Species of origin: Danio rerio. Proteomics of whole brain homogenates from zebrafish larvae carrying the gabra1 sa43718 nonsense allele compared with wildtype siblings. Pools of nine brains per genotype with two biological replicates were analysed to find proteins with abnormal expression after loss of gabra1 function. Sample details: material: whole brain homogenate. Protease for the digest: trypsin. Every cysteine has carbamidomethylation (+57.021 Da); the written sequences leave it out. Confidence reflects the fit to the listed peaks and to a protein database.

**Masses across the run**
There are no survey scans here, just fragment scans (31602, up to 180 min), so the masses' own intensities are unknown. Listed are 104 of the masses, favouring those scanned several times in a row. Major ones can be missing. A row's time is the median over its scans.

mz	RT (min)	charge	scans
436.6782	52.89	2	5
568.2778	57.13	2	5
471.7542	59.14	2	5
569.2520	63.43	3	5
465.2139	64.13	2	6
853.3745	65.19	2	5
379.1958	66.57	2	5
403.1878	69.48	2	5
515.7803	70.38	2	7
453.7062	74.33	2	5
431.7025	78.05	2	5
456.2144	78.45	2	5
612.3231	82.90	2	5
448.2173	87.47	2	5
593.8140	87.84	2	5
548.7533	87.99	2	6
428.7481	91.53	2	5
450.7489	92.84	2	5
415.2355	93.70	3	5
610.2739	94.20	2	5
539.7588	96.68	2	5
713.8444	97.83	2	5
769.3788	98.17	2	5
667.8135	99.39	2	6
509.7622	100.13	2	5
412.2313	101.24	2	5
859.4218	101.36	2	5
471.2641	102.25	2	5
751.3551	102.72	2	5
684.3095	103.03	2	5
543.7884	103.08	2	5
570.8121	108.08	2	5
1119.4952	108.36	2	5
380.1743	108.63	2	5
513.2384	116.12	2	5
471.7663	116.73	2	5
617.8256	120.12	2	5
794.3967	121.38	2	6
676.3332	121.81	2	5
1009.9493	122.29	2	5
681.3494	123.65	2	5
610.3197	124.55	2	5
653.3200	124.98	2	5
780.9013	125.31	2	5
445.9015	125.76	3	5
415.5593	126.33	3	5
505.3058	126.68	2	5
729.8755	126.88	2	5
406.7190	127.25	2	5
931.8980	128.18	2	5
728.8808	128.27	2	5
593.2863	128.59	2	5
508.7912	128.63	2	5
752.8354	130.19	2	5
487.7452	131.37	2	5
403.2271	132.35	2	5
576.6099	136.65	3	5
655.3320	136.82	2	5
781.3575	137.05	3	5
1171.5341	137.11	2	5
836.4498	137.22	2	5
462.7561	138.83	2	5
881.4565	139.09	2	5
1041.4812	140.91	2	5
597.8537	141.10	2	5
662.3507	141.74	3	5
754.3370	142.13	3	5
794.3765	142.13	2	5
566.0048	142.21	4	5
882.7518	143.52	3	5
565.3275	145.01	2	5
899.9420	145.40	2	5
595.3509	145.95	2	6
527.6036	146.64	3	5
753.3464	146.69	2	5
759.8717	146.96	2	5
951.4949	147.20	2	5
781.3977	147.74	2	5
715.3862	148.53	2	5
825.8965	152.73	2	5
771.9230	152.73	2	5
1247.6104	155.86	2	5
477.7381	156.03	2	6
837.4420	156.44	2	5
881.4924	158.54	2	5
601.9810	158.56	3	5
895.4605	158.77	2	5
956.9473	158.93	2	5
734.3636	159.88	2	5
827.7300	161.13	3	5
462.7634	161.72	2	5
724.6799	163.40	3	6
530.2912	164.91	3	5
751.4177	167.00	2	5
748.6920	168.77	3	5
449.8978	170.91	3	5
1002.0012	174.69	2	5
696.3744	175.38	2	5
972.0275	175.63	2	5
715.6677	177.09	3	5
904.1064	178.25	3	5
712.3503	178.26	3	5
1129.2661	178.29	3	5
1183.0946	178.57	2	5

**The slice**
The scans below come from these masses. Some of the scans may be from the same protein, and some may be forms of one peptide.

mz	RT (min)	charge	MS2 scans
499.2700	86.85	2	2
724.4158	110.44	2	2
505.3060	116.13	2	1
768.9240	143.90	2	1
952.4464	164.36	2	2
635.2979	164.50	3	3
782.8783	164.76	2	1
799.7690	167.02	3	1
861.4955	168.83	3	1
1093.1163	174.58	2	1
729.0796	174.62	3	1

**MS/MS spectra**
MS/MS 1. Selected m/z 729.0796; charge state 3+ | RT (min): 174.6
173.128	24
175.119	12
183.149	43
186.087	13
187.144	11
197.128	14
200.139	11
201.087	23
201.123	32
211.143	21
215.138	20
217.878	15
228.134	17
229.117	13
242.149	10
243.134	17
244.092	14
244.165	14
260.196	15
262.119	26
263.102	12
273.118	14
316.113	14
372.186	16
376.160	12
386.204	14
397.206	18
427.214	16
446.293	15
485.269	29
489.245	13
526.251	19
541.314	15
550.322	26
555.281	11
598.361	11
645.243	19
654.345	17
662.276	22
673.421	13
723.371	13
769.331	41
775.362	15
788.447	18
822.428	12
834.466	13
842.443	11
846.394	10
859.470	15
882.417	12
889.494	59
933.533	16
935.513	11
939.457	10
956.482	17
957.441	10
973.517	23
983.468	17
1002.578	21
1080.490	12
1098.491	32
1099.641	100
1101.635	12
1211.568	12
Candidates, best first:
* LSGQVLNFNLPLTDQVSVIK - 99%
Protein: Splicing factor 3A subunit 1 isoform X1 (sf3a1, A0AC58G8E2)
Marked peaks: 173.128 (a(2)); 201.123 (b(2)); 215.138 (y(4)-NH3^2); 260.196 (y(2)); 273.118 (int(SGQ)); 372.186 (int(SGQV)); 376.160 (int(NFN)); 386.204 (b(4)); 446.293 (y(4)); 485.269 (b(5)); 489.245 (int(LNFN)); 541.314 (y(10)-H2O^2); 550.322 (y(10)^2); 598.361 (b(6)); 654.345 (int(PLTDQV)); 673.421 (y(6)); 788.447 (y(7)); 842.443 (b(8)-NH3); 859.470 (b(8)); 889.494 (y(8)); 956.482 (b(9)-NH3); 973.517 (b(9)); 1002.578 (y(9)); 1099.641 (y(10))
Probably co-isolated: QAFDEAIAELDTLNEESYK (3+, m/z 729.34): 397.206 (y(3)); 526.251 (y(4)); 662.276 (b(6)); 769.331 (y(6)); 775.362 (b(7)); 846.394 (b(8)); 882.417 (y(7)); 983.468 (y(8)); 1098.491 (y(9))

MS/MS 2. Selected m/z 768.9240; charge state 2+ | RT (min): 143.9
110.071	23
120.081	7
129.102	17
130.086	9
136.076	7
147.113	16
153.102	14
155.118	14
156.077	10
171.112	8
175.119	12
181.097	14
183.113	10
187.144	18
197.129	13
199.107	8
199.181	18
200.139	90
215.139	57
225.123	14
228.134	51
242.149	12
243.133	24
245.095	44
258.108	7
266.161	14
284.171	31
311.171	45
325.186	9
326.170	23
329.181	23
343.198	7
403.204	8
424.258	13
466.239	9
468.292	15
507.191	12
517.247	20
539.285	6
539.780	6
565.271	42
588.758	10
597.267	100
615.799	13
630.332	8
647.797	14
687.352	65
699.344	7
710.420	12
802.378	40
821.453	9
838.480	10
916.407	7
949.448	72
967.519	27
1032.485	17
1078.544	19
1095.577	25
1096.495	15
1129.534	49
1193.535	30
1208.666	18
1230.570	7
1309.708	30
Candidates, best first:
* NITLQEQIEAIHK - 99%
Protein: Splicing factor 3A subunit 1 isoform X1 (sf3a1, A0AC58G8E2)
Marked peaks: 110.071 (immonium H); 129.102 (y(1)-H2O); 130.086 (y(1)-NH3); 147.113 (y(1)); 200.139 (a(2)); 228.134 (b(2)); 266.161 (y(2)-H2O); 284.171 (y(2)); 311.171 (b(3)-H2O); 325.186 (int(TLQ-H2O)); 329.181 (b(3)); 343.198 (int(TLQ)); 424.258 (b(4)-H2O); 468.292 (y(4)); 539.285 (y(9)-H2O^2); 539.780 (y(9)-NH3^2); 687.352 (b(12)-NH3^2); 710.420 (y(6)); 821.453 (y(7)-NH3); 838.480 (y(7)); 967.519 (y(8)); 1078.544 (y(9)-NH3); 1095.577 (y(9)); 1208.666 (y(10)); 1309.708 (y(11))

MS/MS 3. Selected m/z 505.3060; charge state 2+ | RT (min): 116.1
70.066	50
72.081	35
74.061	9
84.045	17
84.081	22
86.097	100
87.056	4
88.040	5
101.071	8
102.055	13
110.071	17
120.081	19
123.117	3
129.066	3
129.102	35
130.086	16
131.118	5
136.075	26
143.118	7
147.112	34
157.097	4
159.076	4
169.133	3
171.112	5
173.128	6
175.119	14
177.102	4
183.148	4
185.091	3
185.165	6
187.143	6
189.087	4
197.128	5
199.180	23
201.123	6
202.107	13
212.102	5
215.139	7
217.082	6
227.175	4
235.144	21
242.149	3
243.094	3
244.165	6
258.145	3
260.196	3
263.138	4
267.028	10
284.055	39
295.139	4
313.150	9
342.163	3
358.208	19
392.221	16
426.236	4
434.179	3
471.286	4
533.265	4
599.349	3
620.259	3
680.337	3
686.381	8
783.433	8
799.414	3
Candidates, best first:
* LLPSQIPNK - 99%
Protein: Si:dkey-46g23.1 (tnrc6bb.1, A0A286YB96)
Marked peaks: 70.066 (immonium P); 84.045 (immonium Q-NH3); 84.081 (immonium K-NH3); 86.097 (immonium L/I); 87.056 (immonium N); 101.071 (immonium Q); 129.102 (y(1)-H2O); 130.086 (y(1)-NH3); 147.112 (y(1)); 199.180 (a(2)); 227.175 (b(2)); 295.139 (int(PSQ-H2O)); 313.150 (int(PSQ)); 358.208 (y(3)); 392.221 (y(7)^2); 426.236 (int(LPSQ)); 471.286 (y(4)); 599.349 (y(5)); 686.381 (y(6)); 783.433 (y(7))

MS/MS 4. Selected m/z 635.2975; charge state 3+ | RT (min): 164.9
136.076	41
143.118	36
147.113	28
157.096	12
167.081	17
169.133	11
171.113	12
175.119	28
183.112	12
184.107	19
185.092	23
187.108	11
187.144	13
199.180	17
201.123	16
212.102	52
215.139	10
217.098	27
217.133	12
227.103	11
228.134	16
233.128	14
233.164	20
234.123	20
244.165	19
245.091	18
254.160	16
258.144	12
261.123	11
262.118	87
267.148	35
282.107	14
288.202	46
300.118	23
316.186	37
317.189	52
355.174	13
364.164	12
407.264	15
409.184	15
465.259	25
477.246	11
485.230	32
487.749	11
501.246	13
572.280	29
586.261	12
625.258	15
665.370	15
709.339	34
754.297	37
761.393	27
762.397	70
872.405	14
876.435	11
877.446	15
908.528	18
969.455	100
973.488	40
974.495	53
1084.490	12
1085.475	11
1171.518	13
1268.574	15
Candidates, best first:
* FNFLNPSDPYHAYYR - 99%
Protein: Splicing factor 3A subunit 1 isoform X1 (sf3a1, A0AC58G8E2)
Marked peaks: 136.076 (immonium Y); 175.119 (y(1)); 234.123 (a(2)); 245.091 (b(2)-NH3); 262.118 (b(2)); 282.107 (int(PSD-H2O)); 300.118 (int(PSD)); 355.174 (y(5)^2); 409.184 (b(3)); 485.230 (y(7)^2); 501.246 (y(3)); 572.280 (y(4)); 586.261 (y(9)^2); 709.339 (y(5)); 872.405 (y(6)); 969.455 (y(7)); 1084.490 (y(8)); 1171.518 (y(9)); 1268.574 (y(10))

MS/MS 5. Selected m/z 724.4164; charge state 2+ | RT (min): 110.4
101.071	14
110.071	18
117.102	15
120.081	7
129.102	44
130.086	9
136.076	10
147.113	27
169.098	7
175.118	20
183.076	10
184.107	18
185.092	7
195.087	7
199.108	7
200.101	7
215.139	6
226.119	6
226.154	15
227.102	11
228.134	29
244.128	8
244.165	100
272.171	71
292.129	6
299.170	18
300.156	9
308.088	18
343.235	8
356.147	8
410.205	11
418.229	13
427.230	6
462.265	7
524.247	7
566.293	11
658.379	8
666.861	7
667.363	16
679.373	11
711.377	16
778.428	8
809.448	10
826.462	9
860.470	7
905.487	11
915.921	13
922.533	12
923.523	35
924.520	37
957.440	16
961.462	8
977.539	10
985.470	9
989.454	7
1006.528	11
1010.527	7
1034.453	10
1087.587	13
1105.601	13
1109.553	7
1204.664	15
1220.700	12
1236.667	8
Candidates, best first:
* VQAQVIHETVVPK - 99%
Protein: Splicing factor 3A subunit 1 isoform X1 (sf3a1, A0AC58G8E2)
Marked peaks: 101.071 (immonium Q); 110.071 (immonium H); 129.102 (y(1)-H2O); 130.086 (y(1)-NH3); 147.113 (y(1)); 226.154 (y(2)-H2O); 228.134 (b(2)); 244.165 (y(2)); 299.170 (b(3)); 343.235 (y(3)); 410.205 (b(4)-NH3); 427.230 (b(4)); 809.448 (y(7)); 905.487 (b(8)); 922.533 (y(8)); 1006.528 (b(9)); 1087.587 (b(10)-H2O); 1105.601 (b(10)); 1204.664 (b(11)); 1220.700 (y(11))

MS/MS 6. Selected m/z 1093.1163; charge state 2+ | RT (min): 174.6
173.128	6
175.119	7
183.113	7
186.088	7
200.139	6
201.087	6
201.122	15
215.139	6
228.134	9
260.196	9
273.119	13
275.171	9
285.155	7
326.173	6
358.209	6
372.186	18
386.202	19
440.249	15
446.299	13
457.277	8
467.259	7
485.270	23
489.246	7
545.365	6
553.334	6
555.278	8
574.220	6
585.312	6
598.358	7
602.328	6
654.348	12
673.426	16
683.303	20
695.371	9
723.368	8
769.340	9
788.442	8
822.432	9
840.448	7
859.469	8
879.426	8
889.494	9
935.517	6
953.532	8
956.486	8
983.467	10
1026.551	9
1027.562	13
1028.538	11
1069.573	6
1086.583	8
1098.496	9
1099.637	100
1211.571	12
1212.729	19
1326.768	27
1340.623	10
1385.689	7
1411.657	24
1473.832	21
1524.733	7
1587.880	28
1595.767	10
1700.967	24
Same neutral mass as scan 1, at another charge and at about the same time. Shared peaks include that scan's b(6), b(8), y(2), y(4), y(6), y(7), y(8) and y(10).
Candidates, best first:
* LSGQVLNFNLPLTDQVSVIK - 99%
Protein: Splicing factor 3A subunit 1 isoform X1 (sf3a1, A0AC58G8E2)
Marked peaks: 173.128 (a(2)); 183.113 (b(2)-H2O); 186.088 (int(GQ)); 200.139 (int(QV-CO)); 201.122 (b(2)); 215.139 (int(LT)); 228.134 (int(QV)); 260.196 (y(2)); 273.119 (int(SGQ)); 285.155 (int(GQV)); 358.209 (a(4)); 372.186 (int(SGQV)); 386.202 (b(4)); 446.299 (y(4)); 457.277 (a(5)); 467.259 (b(5)-H2O); 485.270 (b(5)); 489.246 (int(LNFN)); 545.365 (y(5)); 555.278 (int(PLTDQ)); 598.358 (b(6)); 654.348 (int(PLTDQV)); 673.426 (y(6)); 695.371 (b(7)-NH3); 788.442 (y(7)); 859.469 (b(8)); 889.494 (y(8)); 956.486 (b(9)-NH3); 1027.562 (y(19)-H2O^2); 1069.573 (b(10)-NH3); 1086.583 (b(10)); 1099.637 (y(10)); 1212.729 (y(11)); 1326.768 (y(12)); 1473.832 (y(13)); 1587.880 (y(14)); 1700.967 (y(15))
Probably co-isolated: QAFDEAIAELDTLNEESYK (2+, m/z 1093.51): 769.340 (y(6)); 983.467 (y(8)); 1098.496 (y(9)); 1340.623 (y(11)); 1411.657 (y(12))

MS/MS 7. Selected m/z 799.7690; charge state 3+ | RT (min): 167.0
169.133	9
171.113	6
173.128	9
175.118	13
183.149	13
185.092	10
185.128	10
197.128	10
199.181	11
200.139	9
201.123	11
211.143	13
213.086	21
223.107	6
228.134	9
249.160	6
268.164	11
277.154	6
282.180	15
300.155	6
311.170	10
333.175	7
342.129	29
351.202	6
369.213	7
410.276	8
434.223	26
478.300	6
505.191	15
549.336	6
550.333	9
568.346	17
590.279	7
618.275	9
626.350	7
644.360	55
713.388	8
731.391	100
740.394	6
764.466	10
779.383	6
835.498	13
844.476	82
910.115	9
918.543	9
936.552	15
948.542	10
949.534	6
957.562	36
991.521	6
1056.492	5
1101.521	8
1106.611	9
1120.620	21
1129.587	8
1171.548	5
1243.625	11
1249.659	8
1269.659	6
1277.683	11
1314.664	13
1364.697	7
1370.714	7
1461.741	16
Candidates, best first:
* ASKPLAPVATPDEYLISPITGEK - 99%
Protein: Splicing factor 3A subunit 1 isoform X1 (sf3a1, A0AC58G8E2)
Marked peaks: 169.133 (int(PV-CO)); 171.113 (int(VA)); 173.128 (int(IS-CO)); 183.149 (int(PL-CO)); 185.092 (int(SP)); 185.128 (int(LA)); 197.128 (int(PV)); 201.123 (int(IS)); 211.143 (int(PL)); 213.086 (int(PD)); 249.160 (b(5)^2); 268.164 (int(APV)); 277.154 (int(YL)); 282.180 (int(PLA)); 333.175 (y(3)); 342.129 (int(PDE)); 369.213 (int(PVAT)); 410.276 (int(KPLA)); 434.223 (y(4)); 478.300 (int(PLAPV)); 505.191 (int(PDEY)); 549.336 (int(PLAPVA)); 550.333 (b(6)-H2O); 568.346 (b(6)); 618.275 (int(PDEYL)); 626.350 (y(6)-H2O); 644.360 (y(6)); 713.388 (y(7)-H2O); 731.391 (y(7)); 764.466 (b(8)); 835.498 (b(9)); 844.476 (y(8)); 918.543 (b(10)-H2O); 936.552 (b(10)); 957.562 (y(9)); 1120.620 (y(10)); 1249.659 (y(11)); 1277.683 (b(13)); 1364.697 (y(12)); 1461.741 (y(13))

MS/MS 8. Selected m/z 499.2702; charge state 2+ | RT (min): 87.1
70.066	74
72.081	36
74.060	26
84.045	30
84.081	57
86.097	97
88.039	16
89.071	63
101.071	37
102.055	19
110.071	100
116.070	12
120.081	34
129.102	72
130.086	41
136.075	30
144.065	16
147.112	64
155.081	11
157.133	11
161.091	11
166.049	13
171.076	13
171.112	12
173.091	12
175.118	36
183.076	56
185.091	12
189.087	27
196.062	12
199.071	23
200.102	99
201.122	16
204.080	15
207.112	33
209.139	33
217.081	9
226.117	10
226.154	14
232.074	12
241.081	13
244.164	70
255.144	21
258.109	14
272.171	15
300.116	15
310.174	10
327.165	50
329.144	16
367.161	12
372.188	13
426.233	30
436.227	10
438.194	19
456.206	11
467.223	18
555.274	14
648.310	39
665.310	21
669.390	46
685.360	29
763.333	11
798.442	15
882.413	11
Candidates, best first:
* AQEPSAAVPK - 90%
Protein: Splicing factor 3A subunit 1 isoform X1 (sf3a1, A0AC58G8E2)
Marked peaks: 70.066 (immonium P); 72.081 (immonium V); 84.045 (immonium E-H2O); 84.081 (immonium K-NH3); 101.071 (immonium Q); 102.055 (immonium E); 129.102 (y(1)-H2O); 130.086 (y(1)-NH3); 147.112 (y(1)); 183.076 (b(2)-NH3); 200.102 (b(2)); 226.154 (y(2)-H2O); 244.164 (y(2)); 327.165 (int(PSAA)); 329.144 (b(3)); 426.233 (int(PSAAV)); 669.390 (y(7))

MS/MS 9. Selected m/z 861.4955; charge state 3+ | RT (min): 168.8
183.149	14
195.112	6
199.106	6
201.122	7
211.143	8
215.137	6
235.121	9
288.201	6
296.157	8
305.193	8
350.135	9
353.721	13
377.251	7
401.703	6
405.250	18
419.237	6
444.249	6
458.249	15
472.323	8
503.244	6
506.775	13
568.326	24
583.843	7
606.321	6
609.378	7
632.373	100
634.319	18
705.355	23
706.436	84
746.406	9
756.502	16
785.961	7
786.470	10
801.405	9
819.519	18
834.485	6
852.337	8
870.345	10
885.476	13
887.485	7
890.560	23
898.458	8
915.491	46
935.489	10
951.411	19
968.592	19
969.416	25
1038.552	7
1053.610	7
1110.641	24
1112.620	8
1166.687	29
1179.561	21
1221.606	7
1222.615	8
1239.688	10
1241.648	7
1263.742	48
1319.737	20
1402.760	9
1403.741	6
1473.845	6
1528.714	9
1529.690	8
Candidates, best first:
* APLPPDNPLPPPLPPTPDQVIIRK - 90%
Protein: Splicing factor 3A subunit 1 isoform X1 (sf3a1, A0AC58G8E2)
Marked peaks: 296.157 (int(PPT)); 405.250 (int(PLPP)); 583.843 (y(10)^2); 632.373 (y(11)^2); 634.319 (int(PLPPDN)); 705.355 (b(7)); 756.502 (y(6)); 785.961 (y(14)^2); 834.485 (y(15)^2); 898.458 (b(9)-NH3); 915.491 (b(9)); 968.592 (y(8)); 1166.687 (y(10)); 1263.742 (y(11)); 1319.737 (b(13))

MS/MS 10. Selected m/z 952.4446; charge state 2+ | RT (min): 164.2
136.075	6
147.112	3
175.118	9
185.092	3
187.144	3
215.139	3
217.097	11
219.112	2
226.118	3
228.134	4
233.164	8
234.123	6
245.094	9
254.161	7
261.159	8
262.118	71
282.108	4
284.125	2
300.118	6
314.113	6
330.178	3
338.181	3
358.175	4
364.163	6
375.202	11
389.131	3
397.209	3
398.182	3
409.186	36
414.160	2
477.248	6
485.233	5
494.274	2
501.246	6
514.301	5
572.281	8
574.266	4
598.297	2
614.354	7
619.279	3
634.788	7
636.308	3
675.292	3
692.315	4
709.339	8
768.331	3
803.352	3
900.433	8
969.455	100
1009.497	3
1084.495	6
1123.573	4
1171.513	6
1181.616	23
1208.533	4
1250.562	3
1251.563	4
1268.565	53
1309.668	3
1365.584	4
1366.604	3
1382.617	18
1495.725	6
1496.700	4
Same neutral mass as scan 4, in a different charge state. Recurring here: that scan's y(1), y(3), y(4), y(5), y(7), y(7)^2, y(9) and y(10).
Candidates, best first:
* FNFLNPSDPYHAYYR - 99%
Protein: Splicing factor 3A subunit 1 isoform X1 (sf3a1, A0AC58G8E2)
Marked peaks: 136.075 (immonium Y); 175.118 (y(1)); 185.092 (int(PS)); 228.134 (int(LN)); 233.164 (int(FL-CO)); 234.123 (a(2)); 245.094 (b(2)-NH3); 261.159 (int(FL)); 262.118 (b(2)); 282.108 (int(PSD-H2O)); 300.118 (int(PSD)); 338.181 (y(2)); 375.202 (int(NFL)); 398.182 (int(PYH)); 409.186 (b(3)); 414.160 (int(NPSD)); 485.233 (y(7)^2); 501.246 (y(3)); 572.281 (y(4)); 634.788 (y(10)^2); 636.308 (b(5)); 692.315 (y(5)-NH3); 709.339 (y(5)); 969.455 (y(7)); 1171.513 (y(9)); 1250.562 (y(10)-H2O); 1251.563 (y(10)-H2O M+1); 1268.565 (y(10)); 1365.584 (y(11)-NH3); 1382.617 (y(11))

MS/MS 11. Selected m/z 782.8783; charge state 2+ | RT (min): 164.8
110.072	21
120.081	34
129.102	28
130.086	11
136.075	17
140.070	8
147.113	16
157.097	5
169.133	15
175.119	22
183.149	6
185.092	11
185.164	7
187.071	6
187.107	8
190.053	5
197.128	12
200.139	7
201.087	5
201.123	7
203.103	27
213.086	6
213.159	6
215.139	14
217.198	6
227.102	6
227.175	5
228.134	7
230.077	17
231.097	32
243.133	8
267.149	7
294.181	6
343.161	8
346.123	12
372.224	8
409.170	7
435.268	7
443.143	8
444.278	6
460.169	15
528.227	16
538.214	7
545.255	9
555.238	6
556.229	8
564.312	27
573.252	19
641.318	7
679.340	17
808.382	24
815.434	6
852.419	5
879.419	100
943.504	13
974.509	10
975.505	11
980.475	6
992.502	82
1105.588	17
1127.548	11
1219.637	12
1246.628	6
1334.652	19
Candidates, best first:
* TEDNLIAEDEFLR - 99%
Protein: Splicing factor 3A subunit 1 isoform X1 (sf3a1, A0AC58G8E2)
Marked peaks: 120.081 (immonium F); 175.119 (y(1)); 200.139 (int(NL-CO)); 201.087 (int(AE)); 203.103 (a(2)); 213.086 (b(2)-H2O); 227.175 (int(LI)); 228.134 (int(NL)); 230.077 (int(DN)); 231.097 (b(2)); 343.161 (int(DNL)); 346.123 (b(3)); 435.268 (y(3)); 443.143 (b(4)-NH3); 460.169 (b(4)); 545.255 (a(5)); 555.238 (b(5)-H2O); 556.229 (b(5)-NH3); 564.312 (y(4)); 573.252 (b(5)); 679.340 (y(5)); 808.382 (y(6)); 879.419 (y(7)); 992.502 (y(8)); 1105.588 (y(9)); 1219.637 (y(10)); 1334.652 (y(11))

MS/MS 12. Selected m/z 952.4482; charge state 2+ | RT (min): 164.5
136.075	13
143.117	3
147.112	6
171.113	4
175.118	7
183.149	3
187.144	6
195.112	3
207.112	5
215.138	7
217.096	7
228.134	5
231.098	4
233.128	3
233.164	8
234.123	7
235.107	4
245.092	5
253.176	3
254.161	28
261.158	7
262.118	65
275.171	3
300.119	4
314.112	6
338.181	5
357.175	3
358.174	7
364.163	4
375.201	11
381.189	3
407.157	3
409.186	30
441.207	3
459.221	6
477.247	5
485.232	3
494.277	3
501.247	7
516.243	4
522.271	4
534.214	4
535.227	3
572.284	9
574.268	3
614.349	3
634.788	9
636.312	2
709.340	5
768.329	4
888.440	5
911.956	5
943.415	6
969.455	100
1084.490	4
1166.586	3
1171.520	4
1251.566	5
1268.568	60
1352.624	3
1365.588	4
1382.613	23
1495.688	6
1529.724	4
Same precursor as scan 10 and at about the same time. Shared peaks include that scan's y(4), y(5), y(7), y(7)^2, y(9), y(10), y(10)^2 and y(11).
Candidates, best first:
* FNFLNPSDPYHAYYR - 90%
Protein: Splicing factor 3A subunit 1 isoform X1 (sf3a1, A0AC58G8E2)
Marked peaks: 136.075 (immonium Y); 175.118 (y(1)); 207.112 (int(AY-CO)); 228.134 (int(LN)); 233.164 (int(FL-CO)); 234.123 (a(2)); 235.107 (int(AY)); 245.092 (b(2)-NH3); 261.158 (int(FL)); 262.118 (b(2)); 300.119 (int(PSD)); 338.181 (y(2)); 375.201 (int(NFL)); 381.189 (a(3)); 409.186 (b(3)); 485.232 (y(7)^2); 494.277 (a(4)); 501.247 (y(3)); 522.271 (b(4)); 535.227 (int(YHAY)); 572.284 (y(4)); 634.788 (y(10)^2); 636.312 (b(5)); 709.340 (y(5)); 969.455 (y(7)); 1084.490 (y(8)); 1171.520 (y(9)); 1268.568 (y(10)); 1365.588 (y(11)-NH3); 1382.613 (y(11)); 1495.688 (y(12))

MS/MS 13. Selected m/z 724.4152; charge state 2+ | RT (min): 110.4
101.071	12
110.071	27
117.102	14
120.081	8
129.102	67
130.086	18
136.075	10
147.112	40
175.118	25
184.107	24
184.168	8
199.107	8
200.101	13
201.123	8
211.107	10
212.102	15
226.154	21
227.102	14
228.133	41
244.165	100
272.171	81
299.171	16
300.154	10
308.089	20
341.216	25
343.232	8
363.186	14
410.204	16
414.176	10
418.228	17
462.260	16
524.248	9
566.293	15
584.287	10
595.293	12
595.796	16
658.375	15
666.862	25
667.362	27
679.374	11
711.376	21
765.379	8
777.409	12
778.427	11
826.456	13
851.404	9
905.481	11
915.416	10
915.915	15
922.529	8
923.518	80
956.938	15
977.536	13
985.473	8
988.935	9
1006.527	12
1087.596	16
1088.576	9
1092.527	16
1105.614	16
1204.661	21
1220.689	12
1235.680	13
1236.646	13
Same precursor as scan 5 and at about the same time. Shared peaks include that scan's b(8), b(9), b(11), y(1), y(2), y(3), y(8) and y(11).
Candidates, best first:
* VQAQVIHETVVPK - 99%
Protein: Splicing factor 3A subunit 1 isoform X1 (sf3a1, A0AC58G8E2)
Marked peaks: 101.071 (immonium Q); 110.071 (immonium H); 129.102 (y(1)-H2O); 130.086 (y(1)-NH3); 147.112 (y(1)); 211.107 (b(2)-NH3); 226.154 (y(2)-H2O); 228.133 (b(2)); 244.165 (y(2)); 299.171 (b(3)); 341.216 (int(QVI)); 343.232 (y(3)); 410.204 (b(4)-NH3); 905.481 (b(8)); 922.529 (y(8)); 1006.527 (b(9)); 1087.596 (b(10)-H2O); 1088.576 (b(10)-NH3); 1204.661 (b(11)); 1220.689 (y(11))

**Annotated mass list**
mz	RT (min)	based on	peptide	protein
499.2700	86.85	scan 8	AQEPSAAVPK	sf3a1
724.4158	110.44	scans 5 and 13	VQAQVIHETVVPK	sf3a1
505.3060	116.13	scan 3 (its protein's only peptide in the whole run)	LLPSQIPNK	tnrc6bb.1 (rests on one peptide)
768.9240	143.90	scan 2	NITLQEQIEAIHK	sf3a1
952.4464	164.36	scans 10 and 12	FNFLNPSDPYHAYYR	sf3a1
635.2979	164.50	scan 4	FNFLNPSDPYHAYYR	sf3a1
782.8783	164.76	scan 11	TEDNLIAEDEFLR	sf3a1
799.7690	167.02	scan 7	ASKPLAPVATPDEYLISPITGEK	sf3a1
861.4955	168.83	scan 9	APLPPDNPLPPPLPPTPDQVIIRK	sf3a1
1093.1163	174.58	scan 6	LSGQVLNFNLPLTDQVSVIK	sf3a1
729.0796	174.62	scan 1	LSGQVLNFNLPLTDQVSVIK	sf3a1

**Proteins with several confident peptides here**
- Scans 1, 2, 4, 5, 6, 7, 8, 9, 10, 11, 12 and 13: 8 peptides of Splicing factor 3A subunit 1 isoform X1 (sf3a1, A0AC58G8E2). These scans cover residues 72-86, 97-106, 118-130, 355-378, 384-406, 506-518, 674-686 and 709-728 of its 780 residues.